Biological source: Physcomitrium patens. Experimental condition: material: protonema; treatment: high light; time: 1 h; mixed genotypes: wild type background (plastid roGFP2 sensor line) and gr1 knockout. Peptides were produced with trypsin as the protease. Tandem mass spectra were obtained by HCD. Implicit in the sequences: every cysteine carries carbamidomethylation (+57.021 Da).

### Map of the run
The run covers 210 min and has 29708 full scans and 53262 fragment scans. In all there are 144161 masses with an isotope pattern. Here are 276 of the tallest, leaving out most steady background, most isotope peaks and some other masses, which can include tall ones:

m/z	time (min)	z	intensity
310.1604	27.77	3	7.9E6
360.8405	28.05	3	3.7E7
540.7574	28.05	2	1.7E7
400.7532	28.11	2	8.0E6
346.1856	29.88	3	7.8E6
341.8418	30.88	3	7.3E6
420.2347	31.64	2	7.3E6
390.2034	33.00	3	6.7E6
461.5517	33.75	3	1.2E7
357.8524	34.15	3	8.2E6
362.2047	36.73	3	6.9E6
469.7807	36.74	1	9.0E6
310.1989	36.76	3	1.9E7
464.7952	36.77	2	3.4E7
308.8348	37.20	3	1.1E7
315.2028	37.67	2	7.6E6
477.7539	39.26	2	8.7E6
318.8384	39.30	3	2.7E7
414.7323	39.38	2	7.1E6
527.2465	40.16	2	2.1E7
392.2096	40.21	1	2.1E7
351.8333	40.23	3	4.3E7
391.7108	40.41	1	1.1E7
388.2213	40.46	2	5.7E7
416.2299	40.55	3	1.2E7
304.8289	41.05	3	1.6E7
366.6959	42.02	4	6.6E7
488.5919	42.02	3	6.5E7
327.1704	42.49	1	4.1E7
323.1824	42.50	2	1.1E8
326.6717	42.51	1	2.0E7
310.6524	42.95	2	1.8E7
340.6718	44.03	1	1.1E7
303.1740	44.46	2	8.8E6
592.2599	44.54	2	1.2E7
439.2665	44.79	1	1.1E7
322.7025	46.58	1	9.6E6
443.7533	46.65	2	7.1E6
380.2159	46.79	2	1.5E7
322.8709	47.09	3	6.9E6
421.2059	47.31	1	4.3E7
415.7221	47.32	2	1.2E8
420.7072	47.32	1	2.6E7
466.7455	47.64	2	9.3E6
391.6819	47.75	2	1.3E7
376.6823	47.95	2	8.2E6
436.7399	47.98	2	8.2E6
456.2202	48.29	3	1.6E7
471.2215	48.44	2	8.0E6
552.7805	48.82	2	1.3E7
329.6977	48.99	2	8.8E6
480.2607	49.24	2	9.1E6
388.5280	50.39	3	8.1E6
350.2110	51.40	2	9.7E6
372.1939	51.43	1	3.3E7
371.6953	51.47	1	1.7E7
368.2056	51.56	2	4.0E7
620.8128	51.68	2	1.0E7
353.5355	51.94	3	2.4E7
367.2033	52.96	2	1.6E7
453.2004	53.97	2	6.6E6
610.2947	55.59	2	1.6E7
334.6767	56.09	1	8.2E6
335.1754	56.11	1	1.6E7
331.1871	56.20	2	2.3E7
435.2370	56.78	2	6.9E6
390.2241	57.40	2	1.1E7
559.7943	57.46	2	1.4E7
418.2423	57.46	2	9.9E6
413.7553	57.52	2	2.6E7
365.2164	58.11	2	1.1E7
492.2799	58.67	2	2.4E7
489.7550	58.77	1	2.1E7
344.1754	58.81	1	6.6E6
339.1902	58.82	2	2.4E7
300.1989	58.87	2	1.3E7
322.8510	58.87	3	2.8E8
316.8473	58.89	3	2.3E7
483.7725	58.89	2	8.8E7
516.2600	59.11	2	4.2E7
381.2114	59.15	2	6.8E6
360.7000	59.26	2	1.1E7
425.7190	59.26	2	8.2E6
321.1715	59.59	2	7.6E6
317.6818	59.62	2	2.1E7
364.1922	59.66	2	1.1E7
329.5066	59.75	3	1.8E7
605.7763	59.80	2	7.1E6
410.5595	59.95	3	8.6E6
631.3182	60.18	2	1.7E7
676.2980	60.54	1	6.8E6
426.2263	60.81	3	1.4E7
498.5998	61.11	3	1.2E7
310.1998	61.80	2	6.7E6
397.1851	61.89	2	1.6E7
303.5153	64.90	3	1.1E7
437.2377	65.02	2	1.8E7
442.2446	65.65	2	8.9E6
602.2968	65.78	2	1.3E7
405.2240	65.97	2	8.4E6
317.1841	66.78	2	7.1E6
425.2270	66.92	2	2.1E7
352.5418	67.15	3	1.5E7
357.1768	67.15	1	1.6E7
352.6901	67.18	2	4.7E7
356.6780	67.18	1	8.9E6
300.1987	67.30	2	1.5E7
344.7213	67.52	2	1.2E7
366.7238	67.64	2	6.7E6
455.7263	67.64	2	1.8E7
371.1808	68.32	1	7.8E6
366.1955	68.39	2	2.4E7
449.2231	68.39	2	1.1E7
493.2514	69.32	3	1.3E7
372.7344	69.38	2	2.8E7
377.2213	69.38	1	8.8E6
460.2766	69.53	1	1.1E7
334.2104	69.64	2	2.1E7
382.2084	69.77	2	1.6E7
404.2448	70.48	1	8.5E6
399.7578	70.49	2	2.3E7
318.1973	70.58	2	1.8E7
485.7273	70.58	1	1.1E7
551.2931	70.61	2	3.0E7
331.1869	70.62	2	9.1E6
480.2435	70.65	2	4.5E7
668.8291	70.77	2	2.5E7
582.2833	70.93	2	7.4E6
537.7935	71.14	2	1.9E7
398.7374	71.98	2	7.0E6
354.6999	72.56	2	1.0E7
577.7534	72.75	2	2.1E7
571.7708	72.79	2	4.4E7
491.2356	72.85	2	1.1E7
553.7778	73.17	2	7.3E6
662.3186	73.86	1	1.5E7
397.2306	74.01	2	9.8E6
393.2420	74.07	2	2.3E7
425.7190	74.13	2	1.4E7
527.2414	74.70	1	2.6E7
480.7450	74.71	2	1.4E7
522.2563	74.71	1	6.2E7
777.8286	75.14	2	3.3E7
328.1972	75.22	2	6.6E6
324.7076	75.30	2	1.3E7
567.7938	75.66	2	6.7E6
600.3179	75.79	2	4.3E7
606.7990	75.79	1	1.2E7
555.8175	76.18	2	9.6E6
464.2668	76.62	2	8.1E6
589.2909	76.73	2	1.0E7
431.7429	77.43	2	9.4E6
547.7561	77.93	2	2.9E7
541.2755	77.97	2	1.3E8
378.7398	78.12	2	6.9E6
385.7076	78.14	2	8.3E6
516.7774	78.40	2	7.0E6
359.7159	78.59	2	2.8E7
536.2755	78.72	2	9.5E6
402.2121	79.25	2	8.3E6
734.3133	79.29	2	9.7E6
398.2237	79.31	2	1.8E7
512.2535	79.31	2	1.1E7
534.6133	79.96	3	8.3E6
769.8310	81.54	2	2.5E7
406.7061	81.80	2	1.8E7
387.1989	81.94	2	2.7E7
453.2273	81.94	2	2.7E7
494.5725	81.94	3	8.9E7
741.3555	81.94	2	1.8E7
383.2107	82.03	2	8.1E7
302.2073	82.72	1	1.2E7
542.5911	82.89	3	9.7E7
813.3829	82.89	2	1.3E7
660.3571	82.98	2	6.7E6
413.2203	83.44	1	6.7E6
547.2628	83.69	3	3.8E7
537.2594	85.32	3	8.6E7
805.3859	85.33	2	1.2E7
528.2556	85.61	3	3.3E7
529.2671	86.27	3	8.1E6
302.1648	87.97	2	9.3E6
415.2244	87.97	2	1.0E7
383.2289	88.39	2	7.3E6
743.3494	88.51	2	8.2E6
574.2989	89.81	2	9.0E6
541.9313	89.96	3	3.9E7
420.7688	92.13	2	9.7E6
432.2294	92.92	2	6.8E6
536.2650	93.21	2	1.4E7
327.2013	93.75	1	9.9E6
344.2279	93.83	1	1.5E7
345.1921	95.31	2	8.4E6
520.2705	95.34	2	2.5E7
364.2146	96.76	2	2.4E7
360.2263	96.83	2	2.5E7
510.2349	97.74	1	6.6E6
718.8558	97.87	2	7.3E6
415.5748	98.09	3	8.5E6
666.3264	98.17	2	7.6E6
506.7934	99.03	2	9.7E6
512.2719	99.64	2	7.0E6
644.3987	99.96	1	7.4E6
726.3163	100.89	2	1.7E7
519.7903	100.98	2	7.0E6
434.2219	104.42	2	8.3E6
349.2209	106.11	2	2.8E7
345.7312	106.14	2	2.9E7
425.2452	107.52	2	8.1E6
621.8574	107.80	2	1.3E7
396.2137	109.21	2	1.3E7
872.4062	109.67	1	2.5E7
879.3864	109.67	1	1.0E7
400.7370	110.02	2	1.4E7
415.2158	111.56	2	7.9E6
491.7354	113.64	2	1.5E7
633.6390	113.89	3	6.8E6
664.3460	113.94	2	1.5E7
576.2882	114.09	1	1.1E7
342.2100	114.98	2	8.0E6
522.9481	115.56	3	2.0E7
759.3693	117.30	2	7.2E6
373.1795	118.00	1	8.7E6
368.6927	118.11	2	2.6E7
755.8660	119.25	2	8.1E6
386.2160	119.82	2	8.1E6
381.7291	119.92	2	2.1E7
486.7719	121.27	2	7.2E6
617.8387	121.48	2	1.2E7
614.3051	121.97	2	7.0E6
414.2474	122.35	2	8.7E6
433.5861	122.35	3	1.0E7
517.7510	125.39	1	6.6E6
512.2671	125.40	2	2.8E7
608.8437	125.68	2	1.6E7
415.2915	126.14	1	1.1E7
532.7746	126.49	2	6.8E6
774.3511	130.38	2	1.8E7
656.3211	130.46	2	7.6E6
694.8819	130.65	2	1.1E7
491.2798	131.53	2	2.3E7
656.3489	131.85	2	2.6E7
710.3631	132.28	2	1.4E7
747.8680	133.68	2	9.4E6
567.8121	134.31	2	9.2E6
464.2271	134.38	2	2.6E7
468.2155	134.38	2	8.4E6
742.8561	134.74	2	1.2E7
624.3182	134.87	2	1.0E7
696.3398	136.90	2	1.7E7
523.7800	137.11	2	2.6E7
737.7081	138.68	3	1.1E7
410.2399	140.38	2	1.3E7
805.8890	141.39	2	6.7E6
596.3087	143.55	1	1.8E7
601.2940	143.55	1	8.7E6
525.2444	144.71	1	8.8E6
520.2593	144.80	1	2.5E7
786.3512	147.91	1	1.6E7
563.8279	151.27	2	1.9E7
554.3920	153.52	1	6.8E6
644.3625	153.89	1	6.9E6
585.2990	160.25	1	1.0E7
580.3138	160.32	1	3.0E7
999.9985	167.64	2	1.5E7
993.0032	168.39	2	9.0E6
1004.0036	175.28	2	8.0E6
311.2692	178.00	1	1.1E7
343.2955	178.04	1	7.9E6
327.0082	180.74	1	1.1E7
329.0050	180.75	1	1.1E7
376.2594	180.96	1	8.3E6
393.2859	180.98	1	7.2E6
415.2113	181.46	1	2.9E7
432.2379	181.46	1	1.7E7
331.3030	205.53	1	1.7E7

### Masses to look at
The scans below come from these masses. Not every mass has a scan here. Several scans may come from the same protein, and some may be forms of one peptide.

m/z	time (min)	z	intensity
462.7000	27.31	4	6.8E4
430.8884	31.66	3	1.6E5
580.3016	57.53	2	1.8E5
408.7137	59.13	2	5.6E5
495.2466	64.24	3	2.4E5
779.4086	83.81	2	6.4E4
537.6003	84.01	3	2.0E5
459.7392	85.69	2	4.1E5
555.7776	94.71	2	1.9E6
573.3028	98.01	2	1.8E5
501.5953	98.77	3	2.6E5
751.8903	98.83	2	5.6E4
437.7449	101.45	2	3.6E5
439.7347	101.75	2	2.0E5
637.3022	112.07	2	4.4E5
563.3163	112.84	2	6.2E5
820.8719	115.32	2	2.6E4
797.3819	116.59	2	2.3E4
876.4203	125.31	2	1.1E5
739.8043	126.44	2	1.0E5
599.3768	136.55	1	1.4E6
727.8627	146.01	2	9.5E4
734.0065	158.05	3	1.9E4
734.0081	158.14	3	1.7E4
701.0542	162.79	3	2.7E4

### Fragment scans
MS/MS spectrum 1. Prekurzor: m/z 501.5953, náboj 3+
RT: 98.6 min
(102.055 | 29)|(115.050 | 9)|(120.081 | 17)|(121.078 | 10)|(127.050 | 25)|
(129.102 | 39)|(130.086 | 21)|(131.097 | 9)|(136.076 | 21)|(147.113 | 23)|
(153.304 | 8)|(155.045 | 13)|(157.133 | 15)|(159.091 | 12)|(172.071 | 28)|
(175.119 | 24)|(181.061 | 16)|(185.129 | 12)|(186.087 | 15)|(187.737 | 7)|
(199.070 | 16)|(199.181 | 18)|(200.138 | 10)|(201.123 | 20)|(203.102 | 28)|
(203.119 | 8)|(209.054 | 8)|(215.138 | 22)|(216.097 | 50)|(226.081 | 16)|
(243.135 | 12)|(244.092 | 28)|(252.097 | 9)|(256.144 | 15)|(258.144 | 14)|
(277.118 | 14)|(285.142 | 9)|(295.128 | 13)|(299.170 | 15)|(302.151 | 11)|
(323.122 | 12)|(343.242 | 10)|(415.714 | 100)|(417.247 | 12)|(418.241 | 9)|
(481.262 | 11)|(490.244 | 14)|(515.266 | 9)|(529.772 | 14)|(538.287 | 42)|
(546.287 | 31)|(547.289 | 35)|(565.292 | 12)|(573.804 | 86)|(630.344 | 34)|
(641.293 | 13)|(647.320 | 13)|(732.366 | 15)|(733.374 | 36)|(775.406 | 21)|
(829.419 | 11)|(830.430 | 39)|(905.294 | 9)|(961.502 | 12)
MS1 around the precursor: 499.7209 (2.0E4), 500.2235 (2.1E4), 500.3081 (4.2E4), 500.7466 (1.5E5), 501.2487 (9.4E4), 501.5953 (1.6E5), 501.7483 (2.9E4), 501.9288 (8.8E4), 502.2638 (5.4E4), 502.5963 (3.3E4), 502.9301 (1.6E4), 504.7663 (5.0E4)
Peptide: NEIANSVKEELEK, very strong, 99%
Source protein: Band 7 domain-containing protein (LOC112293933, A9TYQ6)
Fragment annotation:
immonium E: 102.055
y1-H2O: 129.102
y1-NH3: 130.086
y1: 147.113
a2: 216.097
b2-H2O: 226.081
b2: 244.092
y2-H2O: 258.144
int(IAN): 299.170
y8²⁺: 481.262
y9-NH3²⁺: 529.772
y9²⁺: 538.287
y10-NH3²⁺: 565.292
y10²⁺: 573.804
y11²⁺: 630.344
y5: 647.320
y6: 775.406
y8: 961.502
Probably co-isolated: GNPWEIER, 2+, precursor 500.75. Ions: b2 172.071, y1 175.119, y3 417.247, y4 546.287, y5 732.366, y6 829.419

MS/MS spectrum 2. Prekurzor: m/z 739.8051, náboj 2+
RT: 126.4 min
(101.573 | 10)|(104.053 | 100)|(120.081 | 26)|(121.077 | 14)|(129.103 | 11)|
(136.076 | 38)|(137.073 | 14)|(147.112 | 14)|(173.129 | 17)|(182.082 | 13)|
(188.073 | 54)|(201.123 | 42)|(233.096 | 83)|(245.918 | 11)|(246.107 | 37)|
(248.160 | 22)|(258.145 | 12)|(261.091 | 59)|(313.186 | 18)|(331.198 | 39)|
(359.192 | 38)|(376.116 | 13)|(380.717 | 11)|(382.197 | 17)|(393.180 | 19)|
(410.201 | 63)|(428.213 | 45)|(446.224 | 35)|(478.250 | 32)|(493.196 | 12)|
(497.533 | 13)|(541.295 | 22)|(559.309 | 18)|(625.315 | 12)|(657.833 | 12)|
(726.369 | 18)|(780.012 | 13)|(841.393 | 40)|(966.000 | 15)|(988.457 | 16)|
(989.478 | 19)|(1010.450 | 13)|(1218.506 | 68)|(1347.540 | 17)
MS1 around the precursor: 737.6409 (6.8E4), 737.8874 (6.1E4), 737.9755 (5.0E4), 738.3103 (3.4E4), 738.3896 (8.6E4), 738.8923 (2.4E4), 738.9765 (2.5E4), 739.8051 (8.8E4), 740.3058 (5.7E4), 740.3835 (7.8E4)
Peptide: MEDDFDTFTETK, very strong, 99%
Source protein: UspA domain-containing protein (LOC112294056, A0A2K1J435)
Fragment annotation:
immonium M: 104.053
immonium F: 120.081
y1-H2O: 129.103
y1: 147.112
a2: 233.096
y2: 248.160
b2: 261.091
y3-H2O: 359.192
b3: 376.116
y4: 478.250
y5: 625.315
y6: 726.369
y7: 841.393
y8: 988.457
y10: 1218.506
y11: 1347.540

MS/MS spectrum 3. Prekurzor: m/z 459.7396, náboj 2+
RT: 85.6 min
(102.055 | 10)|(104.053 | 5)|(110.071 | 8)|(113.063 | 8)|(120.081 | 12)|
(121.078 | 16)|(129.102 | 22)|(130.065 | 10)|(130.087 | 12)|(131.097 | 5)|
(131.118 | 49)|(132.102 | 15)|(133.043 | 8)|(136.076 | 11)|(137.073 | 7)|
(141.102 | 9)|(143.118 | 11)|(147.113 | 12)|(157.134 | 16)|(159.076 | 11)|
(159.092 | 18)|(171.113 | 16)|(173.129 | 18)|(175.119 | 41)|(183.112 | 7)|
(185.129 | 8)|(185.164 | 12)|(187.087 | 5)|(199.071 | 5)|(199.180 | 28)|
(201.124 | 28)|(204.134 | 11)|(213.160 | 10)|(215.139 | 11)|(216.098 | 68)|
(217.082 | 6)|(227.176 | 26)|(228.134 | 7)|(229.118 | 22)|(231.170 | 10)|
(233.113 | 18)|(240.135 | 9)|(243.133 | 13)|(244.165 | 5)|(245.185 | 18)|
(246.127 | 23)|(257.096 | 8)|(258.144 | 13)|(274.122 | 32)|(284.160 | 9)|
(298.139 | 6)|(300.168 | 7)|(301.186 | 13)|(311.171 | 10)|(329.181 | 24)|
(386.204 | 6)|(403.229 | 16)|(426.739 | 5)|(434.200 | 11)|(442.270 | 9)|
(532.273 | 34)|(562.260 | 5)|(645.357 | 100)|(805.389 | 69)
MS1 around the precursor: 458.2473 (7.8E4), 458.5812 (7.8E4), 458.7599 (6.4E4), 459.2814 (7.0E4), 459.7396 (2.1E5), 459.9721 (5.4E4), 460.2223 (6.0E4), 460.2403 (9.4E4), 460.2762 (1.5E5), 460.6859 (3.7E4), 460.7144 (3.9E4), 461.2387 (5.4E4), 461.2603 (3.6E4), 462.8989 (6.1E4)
Peptide: ICLEVER, very strong, 99%
Source protein: UspA domain-containing protein (LOC112294056, A0A2K1J435)
Fragment annotation:
immonium E: 102.055
immonium C(cam): 133.043
y1: 175.119
a2: 246.127
b2: 274.122
y3-NH3: 386.204
y3: 403.229
y4: 532.273
y5: 645.357
y6: 805.389

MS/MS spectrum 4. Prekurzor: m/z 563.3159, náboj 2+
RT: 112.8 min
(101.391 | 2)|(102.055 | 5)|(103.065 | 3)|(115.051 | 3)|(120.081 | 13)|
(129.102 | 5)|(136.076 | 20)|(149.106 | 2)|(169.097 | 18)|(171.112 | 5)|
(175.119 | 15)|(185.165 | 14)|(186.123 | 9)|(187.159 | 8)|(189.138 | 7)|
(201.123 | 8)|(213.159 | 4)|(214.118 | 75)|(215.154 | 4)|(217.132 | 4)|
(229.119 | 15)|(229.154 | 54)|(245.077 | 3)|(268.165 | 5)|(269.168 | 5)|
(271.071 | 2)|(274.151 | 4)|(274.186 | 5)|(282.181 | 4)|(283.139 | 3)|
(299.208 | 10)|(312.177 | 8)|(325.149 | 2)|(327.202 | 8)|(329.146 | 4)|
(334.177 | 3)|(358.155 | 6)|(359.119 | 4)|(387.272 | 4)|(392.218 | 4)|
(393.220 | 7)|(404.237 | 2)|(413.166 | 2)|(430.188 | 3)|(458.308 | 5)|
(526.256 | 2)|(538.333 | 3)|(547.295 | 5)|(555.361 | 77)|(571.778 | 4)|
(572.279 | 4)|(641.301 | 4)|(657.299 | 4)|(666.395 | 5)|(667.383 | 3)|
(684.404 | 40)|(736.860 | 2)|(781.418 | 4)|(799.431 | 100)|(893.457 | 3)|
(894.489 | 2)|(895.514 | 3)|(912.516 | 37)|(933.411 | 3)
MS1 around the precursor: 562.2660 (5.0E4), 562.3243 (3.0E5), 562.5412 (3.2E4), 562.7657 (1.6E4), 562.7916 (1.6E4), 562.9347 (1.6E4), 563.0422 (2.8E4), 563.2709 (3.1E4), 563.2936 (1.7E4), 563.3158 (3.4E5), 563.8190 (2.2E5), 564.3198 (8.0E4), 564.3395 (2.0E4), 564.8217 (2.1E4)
Peptide: GGVIDEPALVR, very strong, 99%
Source protein: D-3-phosphoglycerate dehydrogenase (LOC112288750, A0A2K1JUU3)
Fragment annotation:
immonium E: 102.055
b2: 115.051
int(PA): 169.097
y1: 175.119
int(VI-CO): 185.165
a3: 186.123
int(ID-CO): 201.123
int(VI): 213.159
b3: 214.118
int(ID): 229.119
int(DE): 245.077
y2: 274.186
int(PAL): 282.181
a4: 299.208
b4: 327.202
y3: 387.272
int(DEPA): 413.166
y4: 458.308
y5-NH3: 538.333
y5: 555.361
y6-H2O: 666.395
y6-NH3: 667.383
y6: 684.404
y7-H2O: 781.418
y7: 799.431
y8: 912.516

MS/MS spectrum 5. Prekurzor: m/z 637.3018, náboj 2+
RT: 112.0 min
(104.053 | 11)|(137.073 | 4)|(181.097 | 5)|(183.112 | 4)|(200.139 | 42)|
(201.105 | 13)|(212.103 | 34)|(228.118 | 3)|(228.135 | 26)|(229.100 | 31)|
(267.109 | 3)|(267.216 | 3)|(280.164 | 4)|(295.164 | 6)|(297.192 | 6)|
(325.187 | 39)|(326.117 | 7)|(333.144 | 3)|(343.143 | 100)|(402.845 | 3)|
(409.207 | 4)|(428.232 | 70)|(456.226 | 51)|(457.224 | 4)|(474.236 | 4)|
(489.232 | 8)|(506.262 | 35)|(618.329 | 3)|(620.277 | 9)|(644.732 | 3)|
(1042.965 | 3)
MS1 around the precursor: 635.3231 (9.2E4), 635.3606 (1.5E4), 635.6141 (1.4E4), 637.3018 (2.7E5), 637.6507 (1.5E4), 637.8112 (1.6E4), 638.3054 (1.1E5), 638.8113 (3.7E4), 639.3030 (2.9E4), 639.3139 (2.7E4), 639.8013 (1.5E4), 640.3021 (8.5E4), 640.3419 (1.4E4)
Peptide: no reliable match

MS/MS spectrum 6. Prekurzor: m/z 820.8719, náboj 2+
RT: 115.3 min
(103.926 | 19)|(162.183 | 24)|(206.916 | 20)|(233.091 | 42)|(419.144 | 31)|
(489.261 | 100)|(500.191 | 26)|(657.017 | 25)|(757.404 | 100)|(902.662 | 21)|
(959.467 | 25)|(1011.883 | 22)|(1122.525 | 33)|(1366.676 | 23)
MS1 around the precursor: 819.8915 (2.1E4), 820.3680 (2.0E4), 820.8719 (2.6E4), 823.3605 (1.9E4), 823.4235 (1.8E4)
Peptide: SSEDVYSDPGSPMLR picked at isotope +1, strong, 90%
Source protein: Probable glutamyl endopeptidase, chloroplastic (LOC112283985, A0A2K1KG29)
Fragment annotation:
b4: 419.144
b5-H2O: 500.191
y7: 757.404
y9: 959.467
y10: 1122.525

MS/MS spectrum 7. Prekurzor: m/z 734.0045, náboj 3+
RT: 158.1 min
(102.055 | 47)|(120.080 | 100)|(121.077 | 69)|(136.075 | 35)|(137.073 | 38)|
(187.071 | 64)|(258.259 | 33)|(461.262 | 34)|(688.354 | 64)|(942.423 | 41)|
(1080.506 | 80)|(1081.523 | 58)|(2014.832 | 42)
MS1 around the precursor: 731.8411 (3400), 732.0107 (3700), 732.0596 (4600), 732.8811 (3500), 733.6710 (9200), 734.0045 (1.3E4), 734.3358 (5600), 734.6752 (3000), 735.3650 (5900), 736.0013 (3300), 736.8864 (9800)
Peptide: EGEGSGGFGDLIGGFMGGSDKPK picked at isotope +1, weak, 60%
Source protein: Uncharacterized protein (PHYPA_027741, A0A2K1IIE2), if the peptide is right
Fragment annotation:
a1: 102.055
immonium F: 120.080
b2: 187.071
y7: 688.354
y11: 1080.506

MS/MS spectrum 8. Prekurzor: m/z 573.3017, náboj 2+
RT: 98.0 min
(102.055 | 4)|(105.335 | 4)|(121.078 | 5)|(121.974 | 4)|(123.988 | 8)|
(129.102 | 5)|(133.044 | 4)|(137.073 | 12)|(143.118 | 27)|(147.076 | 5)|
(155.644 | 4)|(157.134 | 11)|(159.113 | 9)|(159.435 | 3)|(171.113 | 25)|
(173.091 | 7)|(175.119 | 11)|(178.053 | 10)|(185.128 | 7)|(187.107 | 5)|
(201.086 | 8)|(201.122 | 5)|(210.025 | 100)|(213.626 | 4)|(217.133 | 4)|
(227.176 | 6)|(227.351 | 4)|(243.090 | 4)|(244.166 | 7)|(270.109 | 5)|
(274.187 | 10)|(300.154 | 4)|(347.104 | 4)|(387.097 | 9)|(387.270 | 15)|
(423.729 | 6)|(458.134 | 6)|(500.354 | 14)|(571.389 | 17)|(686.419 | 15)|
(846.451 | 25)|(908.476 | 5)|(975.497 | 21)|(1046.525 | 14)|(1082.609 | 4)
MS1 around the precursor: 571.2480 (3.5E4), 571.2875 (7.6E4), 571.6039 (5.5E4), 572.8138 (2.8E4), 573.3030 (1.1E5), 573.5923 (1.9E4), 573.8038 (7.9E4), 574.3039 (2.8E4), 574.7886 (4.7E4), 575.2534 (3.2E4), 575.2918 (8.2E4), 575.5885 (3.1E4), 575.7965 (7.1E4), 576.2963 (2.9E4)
Peptide: VAECDALIVR, very strong, 99%
Source protein: D-3-phosphoglycerate dehydrogenase (LOC112288750, A0A2K1JUU3)
Fragment annotation:
immonium E: 102.055
immonium C(cam): 133.044
a2: 143.118
int(AL-CO): 157.134
b2: 171.113
int(AE-CO): 173.091
y1: 175.119
int(AL): 185.128
int(AE): 201.086
int(LI): 227.176
y2: 274.187
b3: 300.154
int(CDA): 347.104
y3: 387.270
y7²⁺: 423.729
y4: 500.354
y5: 571.389
y6: 686.419
y7: 846.451
y8: 975.497
y9: 1046.525

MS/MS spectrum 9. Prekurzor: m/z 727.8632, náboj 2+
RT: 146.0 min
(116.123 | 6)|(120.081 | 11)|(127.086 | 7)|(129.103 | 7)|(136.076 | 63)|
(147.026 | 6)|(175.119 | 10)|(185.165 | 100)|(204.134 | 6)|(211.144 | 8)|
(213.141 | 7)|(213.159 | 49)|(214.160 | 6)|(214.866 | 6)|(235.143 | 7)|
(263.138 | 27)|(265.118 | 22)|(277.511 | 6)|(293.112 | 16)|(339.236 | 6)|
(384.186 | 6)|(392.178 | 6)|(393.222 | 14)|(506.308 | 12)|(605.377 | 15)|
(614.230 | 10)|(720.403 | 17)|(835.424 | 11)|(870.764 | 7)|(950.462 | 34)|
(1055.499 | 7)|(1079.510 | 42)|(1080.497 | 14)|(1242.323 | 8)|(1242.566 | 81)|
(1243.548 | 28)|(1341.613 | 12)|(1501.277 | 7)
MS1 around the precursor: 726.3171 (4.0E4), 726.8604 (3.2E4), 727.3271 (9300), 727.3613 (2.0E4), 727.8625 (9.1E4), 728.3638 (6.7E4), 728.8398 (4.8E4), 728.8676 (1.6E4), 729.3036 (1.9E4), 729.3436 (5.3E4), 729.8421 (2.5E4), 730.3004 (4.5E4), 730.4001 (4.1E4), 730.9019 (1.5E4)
Peptide: IVYEDDDVLAFR, very strong, 99%
Source protein: HIT domain-containing protein (LOC112279173, A0A7I4D1P6)
Fragment annotation:
immonium F: 120.081
immonium Y: 136.076
y1: 175.119
a2: 185.165
b2: 213.159
int(VY-CO): 235.143
int(VY): 263.138
int(YE-CO): 265.118
int(YE): 293.112
int(VYE): 392.178
y3: 393.222
y4: 506.308
y5: 605.377
y6: 720.403
y7: 835.424
y8: 950.462
y9: 1079.510
y10: 1242.566
y11: 1341.613

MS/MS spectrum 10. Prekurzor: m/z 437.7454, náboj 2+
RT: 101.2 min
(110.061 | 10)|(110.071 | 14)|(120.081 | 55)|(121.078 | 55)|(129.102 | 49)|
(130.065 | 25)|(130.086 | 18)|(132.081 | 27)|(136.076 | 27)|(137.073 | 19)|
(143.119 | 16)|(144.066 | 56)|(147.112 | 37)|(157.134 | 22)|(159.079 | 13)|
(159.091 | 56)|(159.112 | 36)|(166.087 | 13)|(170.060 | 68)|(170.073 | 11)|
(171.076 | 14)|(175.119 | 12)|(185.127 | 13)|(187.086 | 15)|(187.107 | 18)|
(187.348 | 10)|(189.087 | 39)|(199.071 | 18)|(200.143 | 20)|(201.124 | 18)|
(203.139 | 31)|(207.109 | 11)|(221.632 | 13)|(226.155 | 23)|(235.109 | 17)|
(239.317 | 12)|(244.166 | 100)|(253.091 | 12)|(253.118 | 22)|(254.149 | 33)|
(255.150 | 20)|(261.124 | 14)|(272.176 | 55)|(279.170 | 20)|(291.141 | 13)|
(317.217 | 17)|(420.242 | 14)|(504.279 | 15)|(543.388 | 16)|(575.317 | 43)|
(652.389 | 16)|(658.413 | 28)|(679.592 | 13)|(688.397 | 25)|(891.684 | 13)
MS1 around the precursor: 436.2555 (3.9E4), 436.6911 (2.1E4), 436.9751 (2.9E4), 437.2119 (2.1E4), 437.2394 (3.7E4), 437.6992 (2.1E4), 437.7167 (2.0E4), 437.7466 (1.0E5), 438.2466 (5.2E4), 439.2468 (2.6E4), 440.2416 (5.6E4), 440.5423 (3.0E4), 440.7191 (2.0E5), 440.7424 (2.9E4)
Peptide: WIAPYPK, strong, 90%
Source protein: Uncharacterized protein (PHYPA_017777, A0A2K1JN23)
Fragment annotation:
y1-H2O: 129.102
y1-NH3: 130.086
immonium Y: 136.076
y1: 147.112
immonium W: 159.091
y2-H2O: 226.155
y2: 244.166
a2: 272.176
y4: 504.279
y5: 575.317
y6: 688.397

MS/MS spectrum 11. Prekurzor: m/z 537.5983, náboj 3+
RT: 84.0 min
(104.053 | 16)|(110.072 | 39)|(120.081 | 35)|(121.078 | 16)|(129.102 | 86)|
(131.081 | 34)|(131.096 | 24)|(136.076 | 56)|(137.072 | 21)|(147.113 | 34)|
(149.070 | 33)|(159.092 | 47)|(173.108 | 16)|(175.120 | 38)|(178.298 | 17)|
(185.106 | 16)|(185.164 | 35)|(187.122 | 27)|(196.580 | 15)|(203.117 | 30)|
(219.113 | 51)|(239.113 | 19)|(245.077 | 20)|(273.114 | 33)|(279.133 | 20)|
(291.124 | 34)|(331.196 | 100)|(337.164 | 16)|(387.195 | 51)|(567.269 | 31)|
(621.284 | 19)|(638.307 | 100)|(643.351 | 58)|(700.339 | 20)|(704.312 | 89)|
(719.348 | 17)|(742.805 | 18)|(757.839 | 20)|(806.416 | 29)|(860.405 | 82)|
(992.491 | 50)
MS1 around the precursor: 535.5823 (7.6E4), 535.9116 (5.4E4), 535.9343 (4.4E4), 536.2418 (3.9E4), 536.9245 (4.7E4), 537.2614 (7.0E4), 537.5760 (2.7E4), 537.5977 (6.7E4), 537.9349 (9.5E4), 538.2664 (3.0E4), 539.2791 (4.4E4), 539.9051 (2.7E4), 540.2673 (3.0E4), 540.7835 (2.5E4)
Peptide: QHAVMAIGVDEEPSK, very strong, 99%
Source protein: D-3-phosphoglycerate dehydrogenase (LOC112288750, A0A2K1JUU3)
Fragment annotation:
immonium M: 104.053
immonium H: 110.072
y1-H2O: 129.102
y1: 147.113
y3: 331.196
b3: 337.164
b5: 567.269
b6-NH3: 621.284
b6: 638.307
y6: 704.312
y8: 860.405

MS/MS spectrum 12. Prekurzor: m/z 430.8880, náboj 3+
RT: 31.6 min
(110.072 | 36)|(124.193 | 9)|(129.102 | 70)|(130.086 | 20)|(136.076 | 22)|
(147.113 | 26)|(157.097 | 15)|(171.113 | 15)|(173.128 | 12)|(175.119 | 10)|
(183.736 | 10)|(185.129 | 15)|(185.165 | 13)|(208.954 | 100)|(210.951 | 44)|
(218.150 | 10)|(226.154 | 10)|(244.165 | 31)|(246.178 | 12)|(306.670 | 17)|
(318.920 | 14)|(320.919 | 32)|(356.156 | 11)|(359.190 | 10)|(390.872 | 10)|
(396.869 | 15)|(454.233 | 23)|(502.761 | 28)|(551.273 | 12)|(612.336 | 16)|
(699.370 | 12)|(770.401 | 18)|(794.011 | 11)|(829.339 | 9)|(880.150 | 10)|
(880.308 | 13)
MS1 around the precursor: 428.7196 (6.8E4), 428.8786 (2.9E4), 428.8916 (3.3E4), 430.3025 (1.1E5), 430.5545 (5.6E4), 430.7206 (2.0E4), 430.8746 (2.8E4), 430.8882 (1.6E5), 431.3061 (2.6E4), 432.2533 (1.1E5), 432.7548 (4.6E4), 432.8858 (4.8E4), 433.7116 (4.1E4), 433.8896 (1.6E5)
Peptide: TPSPHASPSPSPK picked at isotope +1, very strong, 99%
Source protein: UspA domain-containing protein (LOC112294056, A0A2K1J435)
Fragment annotation:
immonium H: 110.072
y1-H2O: 129.102
y1-NH3: 130.086
y1: 147.113
y3-H2O²⁺: 157.097
a2: 171.113
y2-H2O: 226.154
y2: 244.165
y6²⁺: 306.670
y12³⁺: 396.869
y9²⁺: 454.233
y10²⁺: 502.761
y6: 612.336
y7: 699.370
y8: 770.401

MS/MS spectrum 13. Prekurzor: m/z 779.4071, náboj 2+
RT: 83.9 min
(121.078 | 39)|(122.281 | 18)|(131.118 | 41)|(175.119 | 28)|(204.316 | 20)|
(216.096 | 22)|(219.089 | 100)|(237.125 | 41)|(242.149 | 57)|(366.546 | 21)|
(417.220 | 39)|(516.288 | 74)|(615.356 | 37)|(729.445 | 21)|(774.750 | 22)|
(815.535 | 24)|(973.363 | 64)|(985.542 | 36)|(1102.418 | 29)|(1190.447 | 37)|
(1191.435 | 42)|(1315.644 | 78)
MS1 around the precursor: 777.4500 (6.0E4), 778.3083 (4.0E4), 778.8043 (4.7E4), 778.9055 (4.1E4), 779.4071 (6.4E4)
Peptide: IQSNEEQLVVQNR picked at isotope +1, very strong, 99%
Source protein: Probable glutamyl endopeptidase, chloroplastic (LOC112283985, A0A2K1KG29)
Fragment annotation:
y1: 175.119
b2: 242.149
y3: 417.220
y4: 516.288
y5: 615.356
y8: 985.542

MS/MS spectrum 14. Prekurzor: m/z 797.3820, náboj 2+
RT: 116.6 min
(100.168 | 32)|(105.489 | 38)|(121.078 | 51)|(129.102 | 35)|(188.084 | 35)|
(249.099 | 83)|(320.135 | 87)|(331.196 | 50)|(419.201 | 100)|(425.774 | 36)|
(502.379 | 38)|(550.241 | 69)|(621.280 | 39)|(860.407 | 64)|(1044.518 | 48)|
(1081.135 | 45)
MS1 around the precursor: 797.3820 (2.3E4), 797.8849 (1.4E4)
Against scan 11, the neutral mass is about 17.02 Da lighter. The peaks in common include scan 11's y3 and y8. Shifted by that mass: that scan's b3 to 320.135, b5 to 550.241, b6 to 621.280.
Peptide: [-17.0265]-QHAVMAIGVDEEPSK, very strong, 99%
Source protein: D-3-phosphoglycerate dehydrogenase (LOC112288750, A0A2K1JUU3)
Fragment annotation:
y1-H2O: 129.102
b2: 249.099
b3: 320.135
y3: 331.196
b4: 419.201
b5: 550.241
b6: 621.280
y8: 860.407
y10: 1044.518

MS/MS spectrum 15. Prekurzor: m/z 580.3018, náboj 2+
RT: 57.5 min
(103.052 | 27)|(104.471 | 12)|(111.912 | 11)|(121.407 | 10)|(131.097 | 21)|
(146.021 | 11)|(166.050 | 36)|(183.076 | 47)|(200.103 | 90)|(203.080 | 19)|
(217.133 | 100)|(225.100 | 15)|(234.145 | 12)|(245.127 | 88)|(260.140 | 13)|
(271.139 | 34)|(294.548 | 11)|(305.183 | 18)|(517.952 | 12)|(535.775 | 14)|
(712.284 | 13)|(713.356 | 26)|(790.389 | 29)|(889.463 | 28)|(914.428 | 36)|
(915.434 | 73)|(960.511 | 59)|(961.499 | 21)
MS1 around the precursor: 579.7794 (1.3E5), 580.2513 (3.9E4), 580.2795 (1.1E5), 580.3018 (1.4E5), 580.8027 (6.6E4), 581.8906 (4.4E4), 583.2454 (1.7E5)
Peptide: AQAVENELASK, very strong, 99%
Source protein: Uncharacterized protein (PHYPA_017777, A0A2K1JN23)
Fragment annotation:
b2-NH3: 183.076
b2: 200.103
y2: 234.145
b3: 271.139
y3: 305.183
y10-H2O²⁺: 535.775
y7: 790.389
y8: 889.463
y9: 960.511

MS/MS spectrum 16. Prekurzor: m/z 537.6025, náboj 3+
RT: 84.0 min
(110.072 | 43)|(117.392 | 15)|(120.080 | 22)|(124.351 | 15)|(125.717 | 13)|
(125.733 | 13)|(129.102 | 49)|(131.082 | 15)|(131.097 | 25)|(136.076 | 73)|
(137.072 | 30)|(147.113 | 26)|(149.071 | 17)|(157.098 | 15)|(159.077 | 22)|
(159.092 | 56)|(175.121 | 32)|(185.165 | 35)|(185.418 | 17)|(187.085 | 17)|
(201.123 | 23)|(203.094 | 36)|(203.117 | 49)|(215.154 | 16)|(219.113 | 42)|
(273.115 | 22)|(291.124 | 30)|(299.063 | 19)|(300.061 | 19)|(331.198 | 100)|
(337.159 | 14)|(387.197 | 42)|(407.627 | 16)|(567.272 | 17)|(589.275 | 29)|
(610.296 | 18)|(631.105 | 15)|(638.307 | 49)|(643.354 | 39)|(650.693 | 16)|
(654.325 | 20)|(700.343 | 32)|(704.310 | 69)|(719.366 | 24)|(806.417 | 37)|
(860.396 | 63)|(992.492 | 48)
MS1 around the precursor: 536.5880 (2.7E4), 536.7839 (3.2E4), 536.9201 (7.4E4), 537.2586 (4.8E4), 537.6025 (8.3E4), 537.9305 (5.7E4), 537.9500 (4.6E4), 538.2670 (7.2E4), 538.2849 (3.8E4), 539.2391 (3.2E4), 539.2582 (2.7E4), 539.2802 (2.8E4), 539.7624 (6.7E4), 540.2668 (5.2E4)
The same precursor as scan 11 and at about the same time. Shared peaks include scan 11's b3, b5, b6, y1, y3, y6 and y8.
Peptide: QHAVMAIGVDEEPSK, very strong, 99%
Source protein: D-3-phosphoglycerate dehydrogenase (LOC112288750, A0A2K1JUU3)
Fragment annotation:
immonium H: 110.072
y1-H2O: 129.102
y1: 147.113
y3-H2O²⁺: 157.098
y3: 331.198
b3: 337.159
b5: 567.272
y5: 589.275
b6: 638.307
y6: 704.310
y8: 860.396

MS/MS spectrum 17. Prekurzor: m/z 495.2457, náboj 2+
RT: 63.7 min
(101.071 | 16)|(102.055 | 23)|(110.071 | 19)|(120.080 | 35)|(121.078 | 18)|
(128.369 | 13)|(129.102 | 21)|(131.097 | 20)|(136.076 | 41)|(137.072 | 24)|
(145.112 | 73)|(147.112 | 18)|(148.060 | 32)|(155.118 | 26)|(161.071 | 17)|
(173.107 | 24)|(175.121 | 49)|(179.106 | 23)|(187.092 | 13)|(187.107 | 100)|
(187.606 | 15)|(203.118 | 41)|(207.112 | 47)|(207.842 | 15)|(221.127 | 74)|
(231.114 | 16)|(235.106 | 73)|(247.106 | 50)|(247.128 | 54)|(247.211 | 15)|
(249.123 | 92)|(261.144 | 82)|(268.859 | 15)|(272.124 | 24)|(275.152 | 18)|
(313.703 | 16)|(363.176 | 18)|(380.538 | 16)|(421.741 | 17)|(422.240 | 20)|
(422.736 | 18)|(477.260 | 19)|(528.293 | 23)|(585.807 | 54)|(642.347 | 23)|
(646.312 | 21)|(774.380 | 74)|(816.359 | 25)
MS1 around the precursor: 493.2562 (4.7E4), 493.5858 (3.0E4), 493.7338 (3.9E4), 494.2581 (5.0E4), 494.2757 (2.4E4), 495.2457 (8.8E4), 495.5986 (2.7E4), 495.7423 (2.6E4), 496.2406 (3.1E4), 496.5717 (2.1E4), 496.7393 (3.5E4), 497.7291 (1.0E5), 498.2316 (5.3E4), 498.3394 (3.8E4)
Peptide: unknown

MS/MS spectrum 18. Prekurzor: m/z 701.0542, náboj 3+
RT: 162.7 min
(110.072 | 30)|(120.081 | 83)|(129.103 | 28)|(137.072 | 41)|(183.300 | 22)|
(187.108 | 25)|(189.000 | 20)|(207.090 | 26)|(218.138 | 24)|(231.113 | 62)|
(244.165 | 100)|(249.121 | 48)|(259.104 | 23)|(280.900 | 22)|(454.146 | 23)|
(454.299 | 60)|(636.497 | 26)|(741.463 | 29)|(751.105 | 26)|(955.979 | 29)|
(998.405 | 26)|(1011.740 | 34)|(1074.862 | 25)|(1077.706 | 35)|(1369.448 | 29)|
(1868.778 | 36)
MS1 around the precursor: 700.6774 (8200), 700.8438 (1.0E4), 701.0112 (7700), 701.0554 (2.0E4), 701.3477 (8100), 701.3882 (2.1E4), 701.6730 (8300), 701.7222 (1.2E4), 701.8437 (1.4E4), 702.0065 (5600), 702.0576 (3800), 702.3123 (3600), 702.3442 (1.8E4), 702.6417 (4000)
Peptide: EFNDNPAVHGILVQLPLPK, weak, 60%
Source protein: Uncharacterized protein (LOC112274919, A0A2K1INC1), if the peptide is right
Fragment annotation:
immonium H: 110.072
immonium F: 120.081
y1-H2O: 129.103
y2: 244.165
a2: 249.121
b2-H2O: 259.104
y4: 454.299
y14²⁺: 741.463
y10: 1077.706

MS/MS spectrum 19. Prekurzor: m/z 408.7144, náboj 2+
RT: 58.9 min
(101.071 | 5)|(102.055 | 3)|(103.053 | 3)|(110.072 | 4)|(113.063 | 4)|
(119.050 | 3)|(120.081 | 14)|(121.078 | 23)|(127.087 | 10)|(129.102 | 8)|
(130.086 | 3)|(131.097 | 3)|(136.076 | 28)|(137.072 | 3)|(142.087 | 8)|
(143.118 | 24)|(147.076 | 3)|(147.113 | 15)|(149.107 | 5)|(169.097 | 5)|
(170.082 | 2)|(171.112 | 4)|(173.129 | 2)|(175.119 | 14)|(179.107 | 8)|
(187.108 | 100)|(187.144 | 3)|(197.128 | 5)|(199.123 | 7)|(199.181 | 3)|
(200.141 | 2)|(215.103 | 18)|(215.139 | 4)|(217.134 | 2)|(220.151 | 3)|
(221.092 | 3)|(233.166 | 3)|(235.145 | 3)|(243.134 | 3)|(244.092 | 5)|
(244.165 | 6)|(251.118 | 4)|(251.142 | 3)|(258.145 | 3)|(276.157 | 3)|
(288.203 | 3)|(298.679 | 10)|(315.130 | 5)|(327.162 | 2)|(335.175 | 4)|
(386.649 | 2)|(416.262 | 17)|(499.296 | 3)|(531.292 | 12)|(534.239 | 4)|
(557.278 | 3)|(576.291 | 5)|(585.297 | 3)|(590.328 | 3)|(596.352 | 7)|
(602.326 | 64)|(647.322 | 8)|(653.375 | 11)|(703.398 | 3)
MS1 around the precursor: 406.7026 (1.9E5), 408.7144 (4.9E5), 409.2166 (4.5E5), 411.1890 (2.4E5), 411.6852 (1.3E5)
Peptide: DVADQIR, strong, 85%
Source protein: Band 7 domain-containing protein (LOC112293933, A9TYQ6)
Fragment annotation:
immonium Q: 101.071
int(VA-CO): 143.118
int(VA): 171.112
y1: 175.119
a2: 187.108
b2: 215.103
int(DQ): 244.092
a3: 258.145
y2: 288.203
int(ADQ): 315.130
y3: 416.262
y4: 531.292
y5-NH3: 585.297
y5: 602.326

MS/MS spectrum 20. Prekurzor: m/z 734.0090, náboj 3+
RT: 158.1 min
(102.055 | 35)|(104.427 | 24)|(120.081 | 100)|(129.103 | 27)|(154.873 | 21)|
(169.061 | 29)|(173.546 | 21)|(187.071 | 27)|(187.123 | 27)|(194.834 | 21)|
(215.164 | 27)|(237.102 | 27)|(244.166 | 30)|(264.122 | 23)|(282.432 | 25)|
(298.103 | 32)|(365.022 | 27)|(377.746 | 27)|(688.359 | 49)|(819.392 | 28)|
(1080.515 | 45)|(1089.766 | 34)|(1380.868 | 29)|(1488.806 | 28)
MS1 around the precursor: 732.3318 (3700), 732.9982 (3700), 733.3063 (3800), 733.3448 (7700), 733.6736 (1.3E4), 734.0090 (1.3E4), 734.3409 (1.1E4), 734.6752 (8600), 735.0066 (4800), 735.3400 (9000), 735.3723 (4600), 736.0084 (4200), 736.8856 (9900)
Peptide: EGEGSGGFGDLIGGFMGGSDKPK picked at isotope +1, weak, 60%
Source protein: Uncharacterized protein (PHYPA_027741, A0A2K1IIE2), if the peptide is right
Fragment annotation:
a1: 102.055
immonium F: 120.081
y1-H2O: 129.103
b2-H2O: 169.061
b2: 187.071
y2: 244.166
b3-H2O: 298.103
y7: 688.359
y11: 1080.515

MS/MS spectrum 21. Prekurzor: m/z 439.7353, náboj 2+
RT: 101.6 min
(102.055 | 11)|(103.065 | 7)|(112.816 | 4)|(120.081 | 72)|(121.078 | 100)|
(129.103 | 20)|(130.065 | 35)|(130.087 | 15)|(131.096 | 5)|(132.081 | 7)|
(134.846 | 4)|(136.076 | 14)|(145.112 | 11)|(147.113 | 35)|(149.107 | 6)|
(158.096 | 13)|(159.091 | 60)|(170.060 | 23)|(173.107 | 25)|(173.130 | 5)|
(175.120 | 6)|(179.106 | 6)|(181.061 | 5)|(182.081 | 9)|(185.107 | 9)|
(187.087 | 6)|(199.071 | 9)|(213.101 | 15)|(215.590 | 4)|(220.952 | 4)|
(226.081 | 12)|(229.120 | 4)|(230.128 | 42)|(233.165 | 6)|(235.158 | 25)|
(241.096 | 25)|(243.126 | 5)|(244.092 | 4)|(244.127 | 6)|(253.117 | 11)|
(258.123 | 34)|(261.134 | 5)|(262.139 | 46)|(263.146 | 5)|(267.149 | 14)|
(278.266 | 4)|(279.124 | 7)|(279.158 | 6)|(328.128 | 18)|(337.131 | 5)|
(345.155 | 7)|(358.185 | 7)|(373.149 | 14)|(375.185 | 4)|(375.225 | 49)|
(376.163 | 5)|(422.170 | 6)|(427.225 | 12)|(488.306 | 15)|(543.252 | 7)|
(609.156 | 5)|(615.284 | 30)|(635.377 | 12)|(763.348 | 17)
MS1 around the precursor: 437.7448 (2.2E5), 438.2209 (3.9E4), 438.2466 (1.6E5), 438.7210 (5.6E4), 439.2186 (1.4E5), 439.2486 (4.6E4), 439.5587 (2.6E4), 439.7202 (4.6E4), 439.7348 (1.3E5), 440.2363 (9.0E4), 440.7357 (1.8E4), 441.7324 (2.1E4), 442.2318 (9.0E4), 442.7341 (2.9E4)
Peptide: ENFLLDK, very strong, 99%
Source protein: Uncharacterized protein (LOC112293464, A9U0G9)
Fragment annotation:
a1: 102.055
immonium F: 120.081
y1-H2O: 129.103
y1-NH3: 130.087
y1: 147.113
b2-H2O: 226.081
b2: 244.092
y2-H2O: 244.127
y2: 262.139
b3-H2O: 373.149
y3: 375.225
y4: 488.306
y5: 635.377

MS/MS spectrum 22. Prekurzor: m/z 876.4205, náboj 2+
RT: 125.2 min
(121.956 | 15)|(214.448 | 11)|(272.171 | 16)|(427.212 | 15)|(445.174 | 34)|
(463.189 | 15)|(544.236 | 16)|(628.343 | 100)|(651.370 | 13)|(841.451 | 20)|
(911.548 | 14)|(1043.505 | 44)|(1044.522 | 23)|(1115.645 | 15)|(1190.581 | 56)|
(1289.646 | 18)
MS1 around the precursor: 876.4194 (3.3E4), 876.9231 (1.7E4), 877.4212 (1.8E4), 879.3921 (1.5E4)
Peptide: ESVM[+15.9949]VFSDNVPGTTPR, strong, 90%
Source protein: Band 7 domain-containing protein (LOC112293933, A9TYQ6)
Fragment annotation:
y2: 272.171
b4-H2O: 445.174
b4: 463.189
b5-H2O: 544.236
y6: 628.343
y8: 841.451
y10: 1043.505
y11: 1190.581
y12: 1289.646

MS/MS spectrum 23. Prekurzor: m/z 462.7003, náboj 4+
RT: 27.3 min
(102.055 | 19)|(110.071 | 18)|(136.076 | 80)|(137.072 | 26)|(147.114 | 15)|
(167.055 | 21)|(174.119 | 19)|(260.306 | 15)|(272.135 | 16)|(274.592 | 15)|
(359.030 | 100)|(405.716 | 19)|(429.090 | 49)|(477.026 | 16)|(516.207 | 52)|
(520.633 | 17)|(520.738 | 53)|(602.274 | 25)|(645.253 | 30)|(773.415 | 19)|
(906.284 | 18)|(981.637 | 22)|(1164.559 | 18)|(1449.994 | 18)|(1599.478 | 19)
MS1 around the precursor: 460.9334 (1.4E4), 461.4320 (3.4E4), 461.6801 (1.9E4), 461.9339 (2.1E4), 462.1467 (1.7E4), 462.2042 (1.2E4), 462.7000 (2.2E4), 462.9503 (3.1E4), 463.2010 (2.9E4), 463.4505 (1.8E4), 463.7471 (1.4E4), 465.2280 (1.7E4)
Peptide: RDEDEYDDERPHGSK, strong, 90%
Source protein: Uncharacterized protein (PHYPA_027741, A0A2K1IIE2)
Fragment annotation:
immonium E: 102.055
immonium H: 110.071
immonium Y: 136.076
y1: 147.114
b2: 272.135
y7²⁺: 405.716
b4: 516.207
y9²⁺: 520.738
y10²⁺: 602.274
b5: 645.253

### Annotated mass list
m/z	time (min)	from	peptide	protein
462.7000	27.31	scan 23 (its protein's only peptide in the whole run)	RDEDEYDDERPHGSK	Uncharacterized protein (A0A2K1IIE2) (rests on one peptide)
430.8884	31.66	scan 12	TPSPHASPSPSPK picked at isotope +1	UspA domain-containing protein (A0A2K1J435)
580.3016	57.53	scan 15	AQAVENELASK	Uncharacterized protein (A0A2K1JN23)
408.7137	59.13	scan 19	DVADQIR	Band 7 domain-containing protein (A9TYQ6)
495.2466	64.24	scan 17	no label	-
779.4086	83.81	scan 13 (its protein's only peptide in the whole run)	IQSNEEQLVVQNR picked at isotope +1	Probable glutamyl endopeptidase, chloroplastic (A0A2K1KG29) (rests on one peptide)
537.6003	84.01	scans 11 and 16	QHAVMAIGVDEEPSK	D-3-phosphoglycerate dehydrogenase (A0A2K1JUU3)
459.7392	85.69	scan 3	ICLEVER	UspA domain-containing protein (A0A2K1J435)
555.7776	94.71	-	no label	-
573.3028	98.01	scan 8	VAECDALIVR	D-3-phosphoglycerate dehydrogenase (A0A2K1JUU3)
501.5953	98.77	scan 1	NEIANSVKEELEK	Band 7 domain-containing protein (A9TYQ6)
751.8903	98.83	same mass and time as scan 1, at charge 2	NEIANSVKEELEK	Band 7 domain-containing protein (A9TYQ6)
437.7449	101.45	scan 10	WIAPYPK	Uncharacterized protein (A0A2K1JN23)
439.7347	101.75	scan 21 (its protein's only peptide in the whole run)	ENFLLDK	Uncharacterized protein (A9U0G9) (rests on one peptide)
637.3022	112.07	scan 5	no label	-
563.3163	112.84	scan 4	GGVIDEPALVR	D-3-phosphoglycerate dehydrogenase (A0A2K1JUU3)
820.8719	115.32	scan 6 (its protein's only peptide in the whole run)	SSEDVYSDPGSPMLR picked at isotope +1	Probable glutamyl endopeptidase, chloroplastic (A0A2K1KG29) (rests on one peptide)
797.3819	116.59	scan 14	[-17.0265]-QHAVMAIGVDEEPSK	D-3-phosphoglycerate dehydrogenase (A0A2K1JUU3)
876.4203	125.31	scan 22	ESVM[+15.9949]VFSDNVPGTTPR	Band 7 domain-containing protein (A9TYQ6)
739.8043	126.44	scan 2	MEDDFDTFTETK	UspA domain-containing protein (A0A2K1J435)
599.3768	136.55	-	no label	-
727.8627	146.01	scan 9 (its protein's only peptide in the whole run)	IVYEDDDVLAFR	HIT domain-containing protein (A0A7I4D1P6) (rests on one peptide)
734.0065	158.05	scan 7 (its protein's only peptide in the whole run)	EGEGSGGFGDLIGGFMGGSDKPK picked at isotope +1 (uncertain)	Uncharacterized protein (A0A2K1IIE2), if the peptide is right (rests on one peptide)
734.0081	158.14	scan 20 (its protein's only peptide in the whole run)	EGEGSGGFGDLIGGFMGGSDKPK picked at isotope +1 (uncertain)	Uncharacterized protein (A0A2K1IIE2), if the peptide is right (rests on one peptide)
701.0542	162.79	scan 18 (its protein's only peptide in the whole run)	EFNDNPAVHGILVQLPLPK (uncertain)	Uncharacterized protein (A0A2K1INC1), if the peptide is right (rests on one peptide)

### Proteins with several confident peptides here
- Scans 1, 19 and 22: 3 peptides of Band 7 domain-containing protein (LOC112293933, A9TYQ6). These scans cover residues 122-134, 216-231 and 269-275 of its 289 residues.
- Scans 2, 3 and 12: 3 peptides of UspA domain-containing protein (LOC112294056, A0A2K1J435). These scans cover residues 81-92, 121-127 and 190-202 of its 219 residues.
- Scans 4, 8, 11, 14 and 16: 3 peptides of D-3-phosphoglycerate dehydrogenase (LOC112288750, A0A2K1JUU3). These scans cover residues 141-150, 334-344 and 611-625 of its 645 residues.
- Scans 6 and 13: 2 peptides of Probable glutamyl endopeptidase, chloroplastic (LOC112283985, A0A2K1KG29). These scans cover residues 284-296 and 505-519 of its 924 residues.
- Scans 10 and 15: 2 peptides of Uncharacterized protein (PHYPA_017777, A0A2K1JN23). These scans cover residues 133-143 and 266-272 of its 286 residues.